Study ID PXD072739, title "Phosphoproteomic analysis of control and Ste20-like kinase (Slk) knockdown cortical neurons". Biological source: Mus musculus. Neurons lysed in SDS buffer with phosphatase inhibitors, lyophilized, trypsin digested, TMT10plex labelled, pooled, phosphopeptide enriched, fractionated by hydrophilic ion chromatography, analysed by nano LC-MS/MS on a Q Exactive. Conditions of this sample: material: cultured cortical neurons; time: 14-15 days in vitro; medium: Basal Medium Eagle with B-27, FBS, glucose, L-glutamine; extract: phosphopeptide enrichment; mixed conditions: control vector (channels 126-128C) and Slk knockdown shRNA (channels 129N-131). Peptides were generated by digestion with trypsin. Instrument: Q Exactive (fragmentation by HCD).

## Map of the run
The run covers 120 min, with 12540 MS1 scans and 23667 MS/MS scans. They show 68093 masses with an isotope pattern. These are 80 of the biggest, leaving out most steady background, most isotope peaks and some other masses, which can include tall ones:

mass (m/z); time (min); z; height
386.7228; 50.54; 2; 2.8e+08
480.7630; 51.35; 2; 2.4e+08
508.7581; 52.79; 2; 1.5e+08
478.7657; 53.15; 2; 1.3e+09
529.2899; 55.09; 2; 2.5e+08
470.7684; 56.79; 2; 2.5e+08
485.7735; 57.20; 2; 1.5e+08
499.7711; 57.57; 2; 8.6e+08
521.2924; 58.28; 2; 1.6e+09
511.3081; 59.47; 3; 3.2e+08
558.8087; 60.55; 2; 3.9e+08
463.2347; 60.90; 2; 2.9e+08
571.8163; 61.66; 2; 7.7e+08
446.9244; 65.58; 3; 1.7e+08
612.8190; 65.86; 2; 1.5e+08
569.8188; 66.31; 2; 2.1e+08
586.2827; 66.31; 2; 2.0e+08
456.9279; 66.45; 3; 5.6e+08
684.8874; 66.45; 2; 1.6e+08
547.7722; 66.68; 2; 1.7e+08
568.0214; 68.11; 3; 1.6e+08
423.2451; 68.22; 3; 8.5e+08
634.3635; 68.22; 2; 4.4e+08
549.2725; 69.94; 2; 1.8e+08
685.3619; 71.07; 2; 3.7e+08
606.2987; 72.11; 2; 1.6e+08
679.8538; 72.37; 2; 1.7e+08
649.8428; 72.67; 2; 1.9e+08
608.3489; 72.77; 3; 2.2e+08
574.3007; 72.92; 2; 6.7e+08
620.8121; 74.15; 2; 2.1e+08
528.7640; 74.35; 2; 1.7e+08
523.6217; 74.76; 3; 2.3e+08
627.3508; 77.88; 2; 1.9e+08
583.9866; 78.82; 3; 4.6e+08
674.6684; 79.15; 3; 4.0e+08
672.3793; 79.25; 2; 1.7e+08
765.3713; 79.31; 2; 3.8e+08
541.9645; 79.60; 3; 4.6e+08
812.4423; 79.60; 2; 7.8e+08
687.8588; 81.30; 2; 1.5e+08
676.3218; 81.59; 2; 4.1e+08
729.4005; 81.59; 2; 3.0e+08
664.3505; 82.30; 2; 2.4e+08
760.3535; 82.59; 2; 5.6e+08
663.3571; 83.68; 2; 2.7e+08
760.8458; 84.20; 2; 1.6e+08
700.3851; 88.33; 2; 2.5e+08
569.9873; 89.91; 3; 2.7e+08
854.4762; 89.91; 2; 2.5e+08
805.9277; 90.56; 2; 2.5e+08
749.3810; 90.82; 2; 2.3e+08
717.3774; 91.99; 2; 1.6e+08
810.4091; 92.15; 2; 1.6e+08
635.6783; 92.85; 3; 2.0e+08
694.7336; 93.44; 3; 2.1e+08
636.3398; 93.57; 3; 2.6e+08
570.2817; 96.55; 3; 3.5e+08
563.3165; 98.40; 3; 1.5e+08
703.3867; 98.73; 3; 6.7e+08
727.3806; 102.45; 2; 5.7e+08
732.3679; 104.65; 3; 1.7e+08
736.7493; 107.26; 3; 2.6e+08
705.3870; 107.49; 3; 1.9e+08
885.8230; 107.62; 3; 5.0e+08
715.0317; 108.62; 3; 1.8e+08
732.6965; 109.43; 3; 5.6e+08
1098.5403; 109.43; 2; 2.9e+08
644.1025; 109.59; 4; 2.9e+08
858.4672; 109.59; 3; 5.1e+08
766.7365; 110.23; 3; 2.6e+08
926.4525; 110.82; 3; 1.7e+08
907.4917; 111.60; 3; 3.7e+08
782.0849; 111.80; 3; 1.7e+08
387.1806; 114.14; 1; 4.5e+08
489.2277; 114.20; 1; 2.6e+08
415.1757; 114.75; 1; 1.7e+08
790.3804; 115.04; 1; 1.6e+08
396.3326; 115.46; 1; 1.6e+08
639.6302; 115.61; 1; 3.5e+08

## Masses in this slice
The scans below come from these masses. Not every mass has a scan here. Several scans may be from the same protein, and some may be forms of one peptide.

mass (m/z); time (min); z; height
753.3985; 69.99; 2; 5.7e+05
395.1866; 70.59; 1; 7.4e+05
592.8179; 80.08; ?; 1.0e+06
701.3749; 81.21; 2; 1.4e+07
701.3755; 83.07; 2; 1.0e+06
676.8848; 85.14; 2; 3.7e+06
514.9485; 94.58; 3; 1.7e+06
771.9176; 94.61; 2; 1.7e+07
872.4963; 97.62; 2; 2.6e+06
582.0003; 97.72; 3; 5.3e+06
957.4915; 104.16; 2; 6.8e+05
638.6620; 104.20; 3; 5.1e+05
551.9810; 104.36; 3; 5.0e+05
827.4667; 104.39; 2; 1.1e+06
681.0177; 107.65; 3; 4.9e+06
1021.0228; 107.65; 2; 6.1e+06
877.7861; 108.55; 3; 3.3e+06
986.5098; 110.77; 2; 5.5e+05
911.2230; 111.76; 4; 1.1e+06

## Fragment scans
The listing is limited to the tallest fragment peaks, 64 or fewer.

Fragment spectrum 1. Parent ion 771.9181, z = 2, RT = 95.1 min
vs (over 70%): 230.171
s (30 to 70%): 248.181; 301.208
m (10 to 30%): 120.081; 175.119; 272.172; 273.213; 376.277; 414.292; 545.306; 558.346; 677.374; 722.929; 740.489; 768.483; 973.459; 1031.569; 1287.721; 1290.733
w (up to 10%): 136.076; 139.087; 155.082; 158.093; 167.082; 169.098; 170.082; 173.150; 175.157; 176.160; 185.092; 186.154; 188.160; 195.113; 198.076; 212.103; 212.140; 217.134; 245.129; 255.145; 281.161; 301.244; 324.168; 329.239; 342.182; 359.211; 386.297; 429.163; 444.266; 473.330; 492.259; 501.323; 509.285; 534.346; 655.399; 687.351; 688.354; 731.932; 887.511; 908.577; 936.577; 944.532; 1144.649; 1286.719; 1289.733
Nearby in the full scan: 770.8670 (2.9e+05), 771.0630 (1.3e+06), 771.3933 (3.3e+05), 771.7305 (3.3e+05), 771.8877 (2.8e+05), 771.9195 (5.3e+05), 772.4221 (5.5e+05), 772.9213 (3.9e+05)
Possible peptides:
1. [TMT6plex]-AISGPLPAPAS[Phospho]PR | 99%
Protein: WAS/WASL-interacting protein family member 3 (Wipf3, P0C7L0)
Fragment annotation: 175.119 is y(1), 272.172 is y(2), 301.208 is b(1), 414.292 is b(2), 501.323 is b(3), 558.346 is b(4), 655.399 is b(5), 768.483 is b(6), 936.577 is b(8), 158.093 is y(1)-NH3, 255.145 is y(2)-NH3, 509.285 is y(5)-H3PO4, 677.374 is y(7)-H3PO4, 887.511 is y(9)-H3PO4, 944.532 is y(10)-H3PO4, 1031.569 is y(11)-H3PO4, 1144.649 is y(12)-H3PO4, 273.213 is a(1), 386.297 is a(2), 473.330 is a(3), 740.489 is a(6), 908.577 is a(8), 722.929 is prec-H3PO4 2+, 230.171 is cleaved tag

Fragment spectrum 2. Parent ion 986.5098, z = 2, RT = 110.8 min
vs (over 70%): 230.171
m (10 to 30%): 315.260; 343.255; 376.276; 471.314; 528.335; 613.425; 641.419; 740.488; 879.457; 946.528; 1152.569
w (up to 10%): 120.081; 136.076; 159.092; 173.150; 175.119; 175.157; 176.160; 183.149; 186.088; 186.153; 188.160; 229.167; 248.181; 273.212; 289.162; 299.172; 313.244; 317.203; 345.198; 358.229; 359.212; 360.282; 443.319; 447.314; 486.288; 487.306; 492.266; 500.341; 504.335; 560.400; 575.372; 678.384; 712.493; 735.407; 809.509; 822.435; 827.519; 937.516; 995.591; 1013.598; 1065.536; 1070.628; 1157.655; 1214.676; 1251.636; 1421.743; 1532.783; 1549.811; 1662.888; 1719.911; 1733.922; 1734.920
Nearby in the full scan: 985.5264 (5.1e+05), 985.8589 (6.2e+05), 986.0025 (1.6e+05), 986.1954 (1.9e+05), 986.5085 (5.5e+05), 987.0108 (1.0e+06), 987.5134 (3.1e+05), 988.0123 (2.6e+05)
Possible peptides: unidentified

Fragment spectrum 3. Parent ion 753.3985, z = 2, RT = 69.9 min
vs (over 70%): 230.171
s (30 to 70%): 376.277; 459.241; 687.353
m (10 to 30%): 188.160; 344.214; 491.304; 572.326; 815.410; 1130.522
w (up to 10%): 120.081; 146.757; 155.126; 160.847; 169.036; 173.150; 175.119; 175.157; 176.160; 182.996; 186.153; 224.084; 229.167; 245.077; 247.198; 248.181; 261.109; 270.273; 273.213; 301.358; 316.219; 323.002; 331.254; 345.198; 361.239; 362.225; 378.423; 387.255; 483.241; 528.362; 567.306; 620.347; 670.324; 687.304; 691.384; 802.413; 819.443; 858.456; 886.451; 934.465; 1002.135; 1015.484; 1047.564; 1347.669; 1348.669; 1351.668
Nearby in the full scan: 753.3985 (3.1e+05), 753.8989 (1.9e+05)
Possible peptides:
1. [TMT6plex]-NDLDQAEDK[TMT6plex] | 99%
Protein: Isoform 3 of Rab GTPase-activating protein 1-like (Rabgap1l, A6H6A9-3) (or a close relative)
Fragment annotation: 376.277 is y(1), 491.304 is y(2), 620.347 is y(3), 691.384 is y(4), 819.443 is y(5), 934.465 is y(6), 1047.564 is y(7), 344.214 is b(1), 459.241 is b(2), 572.326 is b(3), 687.353 is b(4), 815.410 is b(5), 886.451 is b(6), 1015.484 is b(7), 1130.522 is b(8), 802.413 is y(5)-NH3, 670.324 is b(4)-NH3, 316.219 is a(1), 858.456 is a(6), 245.077 is int ED, 230.171 is cleaved tag

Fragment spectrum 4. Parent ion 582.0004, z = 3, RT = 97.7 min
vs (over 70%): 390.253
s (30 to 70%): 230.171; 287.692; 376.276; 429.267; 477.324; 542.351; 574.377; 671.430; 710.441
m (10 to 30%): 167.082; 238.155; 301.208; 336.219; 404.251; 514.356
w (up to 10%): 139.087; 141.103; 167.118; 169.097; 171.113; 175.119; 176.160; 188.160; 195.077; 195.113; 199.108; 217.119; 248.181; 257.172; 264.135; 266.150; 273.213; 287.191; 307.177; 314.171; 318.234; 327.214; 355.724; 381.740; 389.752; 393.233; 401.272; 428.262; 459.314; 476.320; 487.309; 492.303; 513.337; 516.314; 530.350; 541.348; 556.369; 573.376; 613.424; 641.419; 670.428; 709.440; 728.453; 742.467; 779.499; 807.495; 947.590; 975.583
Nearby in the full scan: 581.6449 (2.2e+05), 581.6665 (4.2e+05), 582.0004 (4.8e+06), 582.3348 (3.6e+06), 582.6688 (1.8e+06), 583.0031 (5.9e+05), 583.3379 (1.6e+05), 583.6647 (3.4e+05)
Possible peptides:
1. [TMT6plex]-AQLVS[Phospho]PPAPPTK[TMT6plex] | 99%
Protein: WAS/WASL-interacting protein family member 3 (Wipf3, P0C7L0)
Fragment annotation: 376.276 is y(1), 477.324 is y(2), 574.377 is y(3), 287.692 is y(3) 2+, 671.430 is y(4), 336.219 is y(4) 2+, 742.467 is y(5), 301.208 is b(1), 429.267 is b(2), 542.351 is b(3), 641.419 is b(4), 459.314 is y(2)-H2O, 556.369 is y(3)-H2O, 327.214 is y(4)-H2O 2+, 710.441 is b(5)-H3PO4, 807.495 is b(6)-H3PO4, 975.583 is b(8)-H3PO4, 273.213 is a(1), 401.272 is a(2), 514.356 is a(3), 613.424 is a(4), 141.103 is int PA-CO, 167.118 is int PP-CO, 169.097 is int PA, 171.113 is int PT-CO, 195.113 is int PP, 199.108 is int PT, 266.150 is int PPA, 230.171 is cleaved tag

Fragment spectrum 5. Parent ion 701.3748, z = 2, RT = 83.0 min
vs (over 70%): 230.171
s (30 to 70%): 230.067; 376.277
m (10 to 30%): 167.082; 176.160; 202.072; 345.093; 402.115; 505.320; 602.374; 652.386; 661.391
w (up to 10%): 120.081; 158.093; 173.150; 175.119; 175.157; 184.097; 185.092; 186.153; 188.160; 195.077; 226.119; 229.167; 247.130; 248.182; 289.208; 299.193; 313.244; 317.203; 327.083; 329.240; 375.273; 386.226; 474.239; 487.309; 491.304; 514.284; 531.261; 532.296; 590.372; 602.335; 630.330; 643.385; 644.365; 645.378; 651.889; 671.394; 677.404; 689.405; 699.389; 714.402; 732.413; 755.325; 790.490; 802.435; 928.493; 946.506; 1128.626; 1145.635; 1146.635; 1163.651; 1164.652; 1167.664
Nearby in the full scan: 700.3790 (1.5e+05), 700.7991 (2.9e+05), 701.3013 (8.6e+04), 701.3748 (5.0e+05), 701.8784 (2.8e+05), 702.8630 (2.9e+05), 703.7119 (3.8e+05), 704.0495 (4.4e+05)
Possible peptides:
1. [TMT6plex]-SS[Phospho]GALSVDK[TMT6plex] | 80%
2. [TMT6plex]-S[Phospho]SGALSVDK[TMT6plex] | 10%
3. [TMT6plex]-SSGALS[Phospho]VDK[TMT6plex] | 5%
Too few site-determining ions to place the modification firmly.
Protein: Microtubule-associated protein 4 (Map4, P27546)
Fragment annotation (top candidate): 376.277 is y(1), 491.304 is y(2), 590.372 is y(3), 677.404 is y(4), 790.490 is y(5), 317.203 is b(1), 386.226 is b(2)-H3PO4, 514.284 is b(4)-H3PO4, 714.402 is b(6)-H3PO4, 928.493 is b(8)-H3PO4, 289.208 is a(1), 652.386 is prec-H3PO4 2+, 230.171 is cleaved tag

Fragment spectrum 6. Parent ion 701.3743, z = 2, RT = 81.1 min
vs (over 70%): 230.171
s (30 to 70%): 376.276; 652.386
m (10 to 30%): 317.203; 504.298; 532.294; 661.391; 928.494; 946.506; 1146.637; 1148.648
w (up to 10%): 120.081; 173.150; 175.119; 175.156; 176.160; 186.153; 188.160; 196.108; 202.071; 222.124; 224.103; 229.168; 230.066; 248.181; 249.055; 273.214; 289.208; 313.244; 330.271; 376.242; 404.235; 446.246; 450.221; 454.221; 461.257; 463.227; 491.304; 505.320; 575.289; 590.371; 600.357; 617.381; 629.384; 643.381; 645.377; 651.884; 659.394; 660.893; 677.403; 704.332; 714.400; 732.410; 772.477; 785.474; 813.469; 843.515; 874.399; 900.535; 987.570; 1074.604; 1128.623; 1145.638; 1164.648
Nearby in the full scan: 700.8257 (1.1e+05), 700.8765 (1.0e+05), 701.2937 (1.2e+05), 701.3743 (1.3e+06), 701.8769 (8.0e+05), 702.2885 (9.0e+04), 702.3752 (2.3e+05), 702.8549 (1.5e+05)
Possible peptides:
1. [TMT6plex]-SSGALS[Phospho]VDK[TMT6plex] | 99%
Protein: Microtubule-associated protein 4 (Map4, P27546)
Fragment annotation: 376.276 is y(1), 491.304 is y(2), 590.371 is y(3), 317.203 is b(1), 404.235 is b(2), 461.257 is b(3), 532.294 is b(4), 645.377 is b(5), 659.394 is y(4)-H3PO4, 772.477 is y(5)-H3PO4, 843.515 is y(6)-H3PO4, 900.535 is y(7)-H3PO4, 987.570 is y(8)-H3PO4, 714.400 is b(6)-H3PO4, 813.469 is b(7)-H3PO4, 928.494 is b(8)-H3PO4, 289.208 is a(1), 376.242 is a(2), 504.298 is a(4), 617.381 is a(5), 652.386 is prec-H3PO4 2+, 230.171 is cleaved tag

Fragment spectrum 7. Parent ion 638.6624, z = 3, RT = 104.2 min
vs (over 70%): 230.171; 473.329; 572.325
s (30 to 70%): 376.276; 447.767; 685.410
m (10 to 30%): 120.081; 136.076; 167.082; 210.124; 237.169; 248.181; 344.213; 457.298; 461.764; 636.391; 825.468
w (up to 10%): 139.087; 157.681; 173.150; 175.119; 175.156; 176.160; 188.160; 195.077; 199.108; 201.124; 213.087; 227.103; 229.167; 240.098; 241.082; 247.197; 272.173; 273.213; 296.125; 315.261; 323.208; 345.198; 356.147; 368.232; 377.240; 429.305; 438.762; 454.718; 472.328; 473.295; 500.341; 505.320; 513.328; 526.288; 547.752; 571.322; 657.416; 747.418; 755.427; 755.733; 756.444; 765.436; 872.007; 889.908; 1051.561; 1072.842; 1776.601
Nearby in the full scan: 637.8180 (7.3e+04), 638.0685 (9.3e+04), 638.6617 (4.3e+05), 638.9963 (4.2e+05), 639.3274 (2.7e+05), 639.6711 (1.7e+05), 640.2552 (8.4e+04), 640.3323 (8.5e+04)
Possible peptides:
1. [TMT6plex]-NLDLAS[Phospho]PEEYPK[TMT6plex] | 99%
Protein: Protein PALS1 (Pals1, Q9JLB2)
Fragment annotation: 376.276 is y(1), 473.329 is y(2), 237.169 is y(2) 2+, 636.391 is y(3), 765.436 is y(4), 344.213 is b(1), 457.298 is b(2), 572.325 is b(3), 685.410 is b(4), 756.444 is b(5), 747.418 is y(4)-H2O, 825.468 is b(6)-H3PO4, 1051.561 is b(8)-H3PO4, 429.305 is a(2), 657.416 is a(4), 199.108 is int PE-CO, 227.103 is int PE, 356.147 is int PEE, 136.076 is immonium Y, 230.171 is cleaved tag

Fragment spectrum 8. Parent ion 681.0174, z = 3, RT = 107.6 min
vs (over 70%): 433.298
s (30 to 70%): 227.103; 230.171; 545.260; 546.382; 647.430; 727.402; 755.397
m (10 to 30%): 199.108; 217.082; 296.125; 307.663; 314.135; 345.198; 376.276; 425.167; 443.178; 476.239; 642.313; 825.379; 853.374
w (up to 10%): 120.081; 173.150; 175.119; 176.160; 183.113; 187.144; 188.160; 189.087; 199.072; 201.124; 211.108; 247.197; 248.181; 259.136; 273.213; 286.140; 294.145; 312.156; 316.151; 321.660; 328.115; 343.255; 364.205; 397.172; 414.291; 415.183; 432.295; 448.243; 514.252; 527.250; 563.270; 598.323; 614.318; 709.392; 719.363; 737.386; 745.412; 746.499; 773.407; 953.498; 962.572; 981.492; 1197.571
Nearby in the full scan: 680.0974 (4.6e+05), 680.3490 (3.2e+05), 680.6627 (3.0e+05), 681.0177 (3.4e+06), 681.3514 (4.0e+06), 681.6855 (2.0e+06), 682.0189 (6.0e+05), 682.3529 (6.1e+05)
Possible peptides:
1. [TMT6plex]-DMS[Phospho]PLPESEVTLGK[TMT6plex] | 99%
Protein: Microtubule-associated protein 4 (Map4, P27546)
Fragment annotation: 376.276 is y(1), 433.298 is y(2), 546.382 is y(3), 647.430 is y(4), 746.499 is y(5), 962.572 is y(7), 345.198 is b(1), 476.239 is b(2), 853.374 is b(5), 545.260 is b(3)-H3PO4, 642.313 is b(4)-H3PO4, 755.397 is b(5)-H3PO4, 981.492 is b(7)-H3PO4, 1197.571 is b(9)-H3PO4, 448.243 is a(2), 825.379 is a(5), 183.113 is int VT-H2O, 189.087 is int ES-CO, 199.072 is int ES-H2O, 199.108 is int PE-CO, 201.124 is int VT, 217.082 is int ES, 227.103 is int PE, 296.125 is int PES-H2O, 314.135 is int PES, 316.151 is int SEV, 443.178 is int PESE, 230.171 is cleaved tag

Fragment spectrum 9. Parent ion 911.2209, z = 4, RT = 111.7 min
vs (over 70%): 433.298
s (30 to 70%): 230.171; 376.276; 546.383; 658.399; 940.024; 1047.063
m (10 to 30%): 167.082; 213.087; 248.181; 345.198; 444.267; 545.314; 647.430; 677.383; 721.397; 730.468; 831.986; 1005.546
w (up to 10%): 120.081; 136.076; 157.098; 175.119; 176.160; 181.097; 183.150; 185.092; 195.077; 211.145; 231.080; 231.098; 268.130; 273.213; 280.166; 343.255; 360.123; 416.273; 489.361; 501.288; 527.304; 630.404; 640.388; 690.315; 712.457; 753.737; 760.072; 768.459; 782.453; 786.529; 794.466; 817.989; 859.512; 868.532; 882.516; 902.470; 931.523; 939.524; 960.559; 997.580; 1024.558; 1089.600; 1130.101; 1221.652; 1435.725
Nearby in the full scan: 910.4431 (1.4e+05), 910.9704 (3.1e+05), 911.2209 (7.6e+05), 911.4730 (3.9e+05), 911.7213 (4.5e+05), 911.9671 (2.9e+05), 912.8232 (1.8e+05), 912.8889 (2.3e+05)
Possible peptides:
1. [TMT6plex]-DVTLPLEAERPLVTDMT[Phospho]PSLETEM[Oxidation]TLGK[TMT6plex] as its M+1 isotope | 95%
Protein: Microtubule-associated protein 4 (Map4, P27546)
Fragment annotation: 376.276 is y(1), 433.298 is y(2), 546.383 is y(3), 647.430 is y(4), 794.466 is y(5), 1024.558 is y(7), 345.198 is b(1), 444.267 is b(2), 545.314 is b(3), 658.399 is b(4), 868.532 is b(6), 997.580 is b(7), 677.383 is b(10) 2+, 782.453 is b(12) 2+, 831.986 is b(13) 2+, 882.516 is b(14) 2+, 940.024 is b(15) 2+, 1005.546 is b(16) 2+, 630.404 is y(4)-NH3, 730.468 is y(5)-CH4SO, 859.512 is y(6)-CH4SO, 960.559 is y(7)-CH4SO, 1089.600 is y(8)-CH4SO, 527.304 is b(3)-H2O, 640.388 is b(4)-H2O, 1047.063 is b(17)-H3PO4 2+, 416.273 is a(2), 157.098 is int PS-CO, 167.082 is int PS-H2O, 183.150 is int LP-CO, 185.092 is int PS, 211.145 is int LP, 213.087 is int ET-H2O, 231.098 is int ET, 230.171 is cleaved tag

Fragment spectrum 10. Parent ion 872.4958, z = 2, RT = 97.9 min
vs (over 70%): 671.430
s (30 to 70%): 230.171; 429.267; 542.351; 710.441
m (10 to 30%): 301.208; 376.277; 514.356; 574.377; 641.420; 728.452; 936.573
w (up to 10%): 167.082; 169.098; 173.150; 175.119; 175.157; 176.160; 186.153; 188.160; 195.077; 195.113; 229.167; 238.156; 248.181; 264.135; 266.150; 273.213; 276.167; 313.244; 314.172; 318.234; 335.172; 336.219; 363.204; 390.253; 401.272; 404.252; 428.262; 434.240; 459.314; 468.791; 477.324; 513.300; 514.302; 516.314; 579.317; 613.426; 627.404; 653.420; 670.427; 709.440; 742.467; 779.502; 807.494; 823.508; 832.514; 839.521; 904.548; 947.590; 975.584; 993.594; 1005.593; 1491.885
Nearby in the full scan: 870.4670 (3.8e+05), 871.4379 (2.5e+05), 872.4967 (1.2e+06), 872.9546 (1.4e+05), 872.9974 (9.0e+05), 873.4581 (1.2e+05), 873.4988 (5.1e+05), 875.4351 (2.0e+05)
The same neutral mass as scan 4, in a different charge state and at about the same time. The peaks in common include that scan's b(2), b(3), b(4), y(1), y(2), y(3), y(4) and y(5).
Possible peptides:
1. [TMT6plex]-AQLVS[Phospho]PPAPPTK[TMT6plex] | 99%
Protein: WAS/WASL-interacting protein family member 3 (Wipf3, P0C7L0)
Fragment annotation: 376.277 is y(1), 477.324 is y(2), 574.377 is y(3), 671.430 is y(4), 742.467 is y(5), 839.521 is y(6), 936.573 is y(7), 468.791 is y(7) 2+, 301.208 is b(1), 429.267 is b(2), 542.351 is b(3), 641.420 is b(4), 459.314 is y(2)-H2O, 653.420 is y(4)-H2O, 1005.593 is y(8)-H3PO4, 710.441 is b(5)-H3PO4, 807.494 is b(6)-H3PO4, 904.548 is b(7)-H3PO4, 975.584 is b(8)-H3PO4, 273.213 is a(1), 401.272 is a(2), 514.356 is a(3), 613.426 is a(4), 823.508 is prec-H3PO4 2+, 169.098 is int PA, 195.113 is int PP, 266.150 is int PPA, 363.204 is int PPAP, 230.171 is cleaved tag

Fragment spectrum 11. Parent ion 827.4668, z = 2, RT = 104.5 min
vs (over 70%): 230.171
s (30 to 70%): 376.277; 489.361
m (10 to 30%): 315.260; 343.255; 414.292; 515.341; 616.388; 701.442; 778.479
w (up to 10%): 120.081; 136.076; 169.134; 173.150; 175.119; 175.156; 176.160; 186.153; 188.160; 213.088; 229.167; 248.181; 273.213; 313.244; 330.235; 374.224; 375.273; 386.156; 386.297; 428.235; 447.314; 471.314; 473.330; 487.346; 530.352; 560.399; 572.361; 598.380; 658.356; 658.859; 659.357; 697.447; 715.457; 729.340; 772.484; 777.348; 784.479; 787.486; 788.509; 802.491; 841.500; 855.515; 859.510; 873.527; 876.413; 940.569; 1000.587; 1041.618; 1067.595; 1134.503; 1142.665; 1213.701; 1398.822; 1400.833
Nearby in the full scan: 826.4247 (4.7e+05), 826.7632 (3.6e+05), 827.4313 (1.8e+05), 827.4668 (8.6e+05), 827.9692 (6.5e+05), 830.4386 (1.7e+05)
Possible peptides:
1. [TMT6plex]-LATTVS[Phospho]APDLK[TMT6plex] | 99%
Protein: Microtubule-associated protein 4 (Map4, P27546)
Fragment annotation: 376.277 is y(1), 489.361 is y(2), 701.442 is y(4), 772.484 is y(5), 343.255 is b(1), 414.292 is b(2), 515.341 is b(3), 616.388 is b(4), 715.457 is b(5), 841.500 is y(6)-H3PO4, 940.569 is y(7)-H3PO4, 1041.618 is y(8)-H3PO4, 1142.665 is y(9)-H3PO4, 1213.701 is y(10)-H3PO4, 598.380 is b(4)-H2O, 697.447 is b(5)-H2O, 784.479 is b(6)-H3PO4, 855.515 is b(7)-H3PO4, 1067.595 is b(9)-H3PO4, 315.260 is a(1), 386.297 is a(2), 487.346 is a(3), 778.479 is prec-H3PO4 2+, 213.088 is int PD, 230.171 is cleaved tag

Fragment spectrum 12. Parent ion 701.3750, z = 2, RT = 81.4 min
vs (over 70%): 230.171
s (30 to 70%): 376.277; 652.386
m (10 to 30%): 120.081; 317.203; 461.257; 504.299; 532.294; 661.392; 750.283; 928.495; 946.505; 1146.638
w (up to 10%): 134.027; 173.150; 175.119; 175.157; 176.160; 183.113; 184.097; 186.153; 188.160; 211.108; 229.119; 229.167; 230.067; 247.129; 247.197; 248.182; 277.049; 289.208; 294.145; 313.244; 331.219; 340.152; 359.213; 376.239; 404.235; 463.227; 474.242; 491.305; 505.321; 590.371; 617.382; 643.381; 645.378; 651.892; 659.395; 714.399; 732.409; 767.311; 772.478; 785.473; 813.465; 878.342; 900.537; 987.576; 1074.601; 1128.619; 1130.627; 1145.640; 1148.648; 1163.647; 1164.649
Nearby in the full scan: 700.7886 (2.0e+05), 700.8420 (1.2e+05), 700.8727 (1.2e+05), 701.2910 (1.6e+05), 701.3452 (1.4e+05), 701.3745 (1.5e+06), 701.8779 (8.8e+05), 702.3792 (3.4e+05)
The same precursor as scan 6 and at about the same time. Recurring here: that scan's b(1), b(2), b(3), b(4), b(5), y(1), y(2) and y(3).
Possible peptides:
1. [TMT6plex]-SSGALS[Phospho]VDK[TMT6plex] | 99%
Protein: Microtubule-associated protein 4 (Map4, P27546)
Fragment annotation: 376.277 is y(1), 491.305 is y(2), 590.371 is y(3), 317.203 is b(1), 404.235 is b(2), 461.257 is b(3), 532.294 is b(4), 645.378 is b(5), 659.395 is y(4)-H3PO4, 772.478 is y(5)-H3PO4, 900.537 is y(7)-H3PO4, 987.576 is y(8)-H3PO4, 714.399 is b(6)-H3PO4, 813.465 is b(7)-H3PO4, 928.495 is b(8)-H3PO4, 289.208 is a(1), 376.239 is a(2), 504.299 is a(4), 617.382 is a(5), 652.386 is prec-H3PO4 2+, 230.171 is cleaved tag

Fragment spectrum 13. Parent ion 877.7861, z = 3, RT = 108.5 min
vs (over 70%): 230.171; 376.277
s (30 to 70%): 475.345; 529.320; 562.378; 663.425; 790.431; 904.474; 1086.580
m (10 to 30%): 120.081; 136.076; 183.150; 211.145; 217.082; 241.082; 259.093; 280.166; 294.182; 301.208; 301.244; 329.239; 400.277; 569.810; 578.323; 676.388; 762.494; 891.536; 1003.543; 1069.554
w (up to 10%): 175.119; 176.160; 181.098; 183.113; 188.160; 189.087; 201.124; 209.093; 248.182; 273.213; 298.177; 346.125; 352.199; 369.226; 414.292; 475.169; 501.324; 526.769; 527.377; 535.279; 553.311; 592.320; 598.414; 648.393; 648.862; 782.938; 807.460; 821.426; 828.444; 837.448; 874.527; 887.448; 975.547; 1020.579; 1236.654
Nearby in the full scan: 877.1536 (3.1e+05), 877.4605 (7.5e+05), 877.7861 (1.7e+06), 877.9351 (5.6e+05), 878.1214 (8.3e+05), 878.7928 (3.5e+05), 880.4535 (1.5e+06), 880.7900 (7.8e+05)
Possible peptides:
1. [TMT6plex]-VAEFNNVT[Phospho]PLSEEEVTSVK[TMT6plex] as its M+1 isotope | 99%
Protein: Microtubule-associated protein 4 (Map4, P27546)
Fragment annotation: 376.277 is y(1), 475.345 is y(2), 562.378 is y(3), 663.425 is y(4), 762.494 is y(5), 891.536 is y(6), 1020.579 is y(7), 1236.654 is y(9), 329.239 is b(1), 400.277 is b(2), 529.320 is b(3), 676.388 is b(4), 790.431 is b(5), 904.474 is b(6), 1003.543 is b(7), 887.448 is b(6)-NH3, 1086.580 is b(8)-H3PO4, 301.244 is a(1), 501.324 is a(3), 648.393 is a(4), 975.547 is a(7), 183.113 is int LS-H2O, 183.150 is int PL-CO, 189.087 is int TS, 201.124 is int LS, 211.145 is int PL, 217.082 is int SE, 241.082 is int EE-H2O, 259.093 is int EE, 280.166 is int PLS-H2O, 298.177 is int PLS, 346.125 is int SEE, 475.169 is int SEEE, 120.081 is immonium F, 230.171 is cleaved tag

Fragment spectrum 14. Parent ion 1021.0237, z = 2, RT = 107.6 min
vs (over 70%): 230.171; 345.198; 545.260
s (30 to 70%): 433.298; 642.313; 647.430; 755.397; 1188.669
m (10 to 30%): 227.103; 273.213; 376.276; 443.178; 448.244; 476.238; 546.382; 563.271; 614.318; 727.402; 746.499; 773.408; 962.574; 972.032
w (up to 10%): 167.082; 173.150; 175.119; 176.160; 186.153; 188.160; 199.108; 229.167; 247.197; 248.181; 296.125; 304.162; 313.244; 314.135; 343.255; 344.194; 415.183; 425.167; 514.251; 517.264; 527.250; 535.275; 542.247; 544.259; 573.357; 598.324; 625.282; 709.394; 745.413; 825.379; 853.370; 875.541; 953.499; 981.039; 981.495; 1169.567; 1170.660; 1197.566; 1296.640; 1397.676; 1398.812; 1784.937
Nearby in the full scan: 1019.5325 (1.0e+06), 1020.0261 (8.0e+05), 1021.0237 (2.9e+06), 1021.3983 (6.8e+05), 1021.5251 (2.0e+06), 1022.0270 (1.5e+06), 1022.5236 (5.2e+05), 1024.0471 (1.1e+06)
Same neutral mass as scan 8, in a different charge state and at about the same time. Shared peaks include that scan's b(2), b(5), y(1), y(2), y(3), y(4), y(5) and y(7).
Possible peptides:
1. [TMT6plex]-DMS[Phospho]PLPESEVTLGK[TMT6plex] | 99%
Protein: Microtubule-associated protein 4 (Map4, P27546)
Fragment annotation: 376.276 is y(1), 433.298 is y(2), 546.382 is y(3), 647.430 is y(4), 746.499 is y(5), 875.541 is y(6), 962.574 is y(7), 1188.669 is y(9), 1398.812 is y(11), 345.198 is b(1), 476.238 is b(2), 853.370 is b(5), 1170.660 is y(9)-H2O, 545.260 is b(3)-H3PO4, 642.313 is b(4)-H3PO4, 755.397 is b(5)-H3PO4, 981.495 is b(7)-H3PO4, 1197.566 is b(9)-H3PO4, 1296.640 is b(10)-H3PO4, 1397.676 is b(11)-H3PO4, 448.244 is a(2), 825.379 is a(5), 972.032 is prec-H3PO4 2+, 199.108 is int PE-CO, 227.103 is int PE, 296.125 is int PES-H2O, 314.135 is int PES, 443.178 is int PESE, 542.247 is int PESEV, 230.171 is cleaved tag

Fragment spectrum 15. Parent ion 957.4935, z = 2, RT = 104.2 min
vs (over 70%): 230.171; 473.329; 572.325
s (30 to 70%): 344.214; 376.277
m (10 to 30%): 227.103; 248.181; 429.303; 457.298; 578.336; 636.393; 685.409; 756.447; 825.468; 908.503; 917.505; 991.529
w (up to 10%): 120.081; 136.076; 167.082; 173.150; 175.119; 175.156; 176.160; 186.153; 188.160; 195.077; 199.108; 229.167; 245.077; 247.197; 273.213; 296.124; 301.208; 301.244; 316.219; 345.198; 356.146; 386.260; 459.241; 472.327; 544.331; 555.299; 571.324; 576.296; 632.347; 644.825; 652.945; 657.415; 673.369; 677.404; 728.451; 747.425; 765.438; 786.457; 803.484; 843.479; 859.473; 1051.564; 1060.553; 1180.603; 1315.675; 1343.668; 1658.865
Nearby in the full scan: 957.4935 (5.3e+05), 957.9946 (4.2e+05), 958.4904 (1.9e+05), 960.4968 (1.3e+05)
The same neutral mass as scan 7, at another charge and at about the same time. Shared peaks include scan 7's b(2), b(3), b(4), b(5), y(1), y(2), y(3) and y(4).
Possible peptides:
1. [TMT6plex]-NLDLAS[Phospho]PEEYPK[TMT6plex] | 99%
Protein: Protein PALS1 (Pals1, Q9JLB2)
Fragment annotation: 376.277 is y(1), 473.329 is y(2), 636.393 is y(3), 765.438 is y(4), 991.529 is y(6), 344.214 is b(1), 457.298 is b(2), 572.325 is b(3), 685.409 is b(4), 756.447 is b(5), 747.425 is y(4)-H2O, 1060.553 is y(7)-H3PO4, 555.299 is b(3)-NH3, 825.468 is b(6)-H3PO4, 1051.564 is b(8)-H3PO4, 1180.603 is b(9)-H3PO4, 1343.668 is b(10)-H3PO4, 316.219 is a(1), 429.303 is a(2), 544.331 is a(3), 657.415 is a(4), 728.451 is a(5), 908.503 is prec-H3PO4 2+, 199.108 is int PE-CO, 227.103 is int PE, 356.146 is int PEE, 136.076 is immonium Y, 230.171 is cleaved tag

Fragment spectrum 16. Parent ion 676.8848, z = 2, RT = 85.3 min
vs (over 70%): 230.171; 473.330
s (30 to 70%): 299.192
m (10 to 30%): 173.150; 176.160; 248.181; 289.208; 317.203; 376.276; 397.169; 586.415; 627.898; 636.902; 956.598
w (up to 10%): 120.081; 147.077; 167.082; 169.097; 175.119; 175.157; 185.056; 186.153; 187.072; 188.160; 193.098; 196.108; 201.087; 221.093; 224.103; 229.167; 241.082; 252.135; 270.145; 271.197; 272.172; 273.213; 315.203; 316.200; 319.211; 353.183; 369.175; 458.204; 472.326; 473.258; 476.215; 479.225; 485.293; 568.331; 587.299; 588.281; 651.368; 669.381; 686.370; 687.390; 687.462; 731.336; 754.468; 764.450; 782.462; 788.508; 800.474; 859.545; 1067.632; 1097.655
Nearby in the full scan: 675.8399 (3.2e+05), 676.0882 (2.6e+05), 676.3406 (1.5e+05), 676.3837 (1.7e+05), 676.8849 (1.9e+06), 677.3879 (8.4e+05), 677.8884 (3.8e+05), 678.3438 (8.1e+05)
Possible peptides:
1. [TMT6plex]-S[Phospho]PATTLPK[TMT6plex] | 99%
Protein: Microtubule-associated protein 4 (Map4, P27546)
Fragment annotation: 376.276 is y(1), 473.330 is y(2), 586.415 is y(3), 687.462 is y(4), 788.508 is y(5), 859.545 is y(6), 956.598 is y(7), 397.169 is b(1), 476.215 is b(2)-H2O, 568.331 is b(4)-H3PO4, 669.381 is b(5)-H3PO4, 782.462 is b(6)-H3PO4, 369.175 is a(1), 627.898 is prec-H3PO4 2+, 252.135 is int PAT-H2O, 270.145 is int PAT, 230.171 is cleaved tag

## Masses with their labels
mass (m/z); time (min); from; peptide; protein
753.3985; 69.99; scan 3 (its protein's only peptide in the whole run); [TMT6plex]-NDLDQAEDK[TMT6plex]; Rabgap1l (or a close relative) (rests on one peptide)
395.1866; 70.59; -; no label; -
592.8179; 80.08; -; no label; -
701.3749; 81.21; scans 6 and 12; [TMT6plex]-SSGALS[Phospho]VDK[TMT6plex]; Map4
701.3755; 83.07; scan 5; [TMT6plex]-SS[Phospho]GALSVDK[TMT6plex] (site uncertain); Map4
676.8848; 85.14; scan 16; [TMT6plex]-S[Phospho]PATTLPK[TMT6plex]; Map4
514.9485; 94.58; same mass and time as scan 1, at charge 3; [TMT6plex]-AISGPLPAPAS[Phospho]PR; Wipf3
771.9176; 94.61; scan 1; [TMT6plex]-AISGPLPAPAS[Phospho]PR; Wipf3
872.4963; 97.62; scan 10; [TMT6plex]-AQLVS[Phospho]PPAPPTK[TMT6plex]; Wipf3
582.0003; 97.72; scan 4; [TMT6plex]-AQLVS[Phospho]PPAPPTK[TMT6plex]; Wipf3
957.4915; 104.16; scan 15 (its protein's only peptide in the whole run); [TMT6plex]-NLDLAS[Phospho]PEEYPK[TMT6plex]; Pals1 (rests on one peptide)
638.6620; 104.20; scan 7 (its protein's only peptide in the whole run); [TMT6plex]-NLDLAS[Phospho]PEEYPK[TMT6plex]; Pals1 (rests on one peptide)
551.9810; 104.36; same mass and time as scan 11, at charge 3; [TMT6plex]-LATTVS[Phospho]APDLK[TMT6plex]; Map4
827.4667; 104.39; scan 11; [TMT6plex]-LATTVS[Phospho]APDLK[TMT6plex]; Map4
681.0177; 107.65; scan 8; [TMT6plex]-DMS[Phospho]PLPESEVTLGK[TMT6plex]; Map4
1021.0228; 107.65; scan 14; [TMT6plex]-DMS[Phospho]PLPESEVTLGK[TMT6plex]; Map4
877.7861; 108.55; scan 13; [TMT6plex]-VAEFNNVT[Phospho]PLSEEEVTSVK[TMT6plex] as its M+1 isotope; Map4
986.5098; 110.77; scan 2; no label; -
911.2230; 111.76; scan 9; [TMT6plex]-DVTLPLEAERPLVTDMT[Phospho]PSLETEM[Oxidation]TLGK[TMT6plex] as its M+1 isotope; Map4

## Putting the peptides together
- Scans 1, 4 and 10: 2 peptides of WAS/WASL-interacting protein family member 3 (Wipf3, P0C7L0). These scans cover residues 151-163 and 207-218 of its 485 residues.
- Scans 5, 6, 8, 9, 11, 12, 13, 14 and 16: 6 peptides of Microtubule-associated protein 4 (Map4, P27546). These scans cover residues 431-458, 473-486, 496-514, 798-805, 871-879 and 896-906 of its 1125 residues.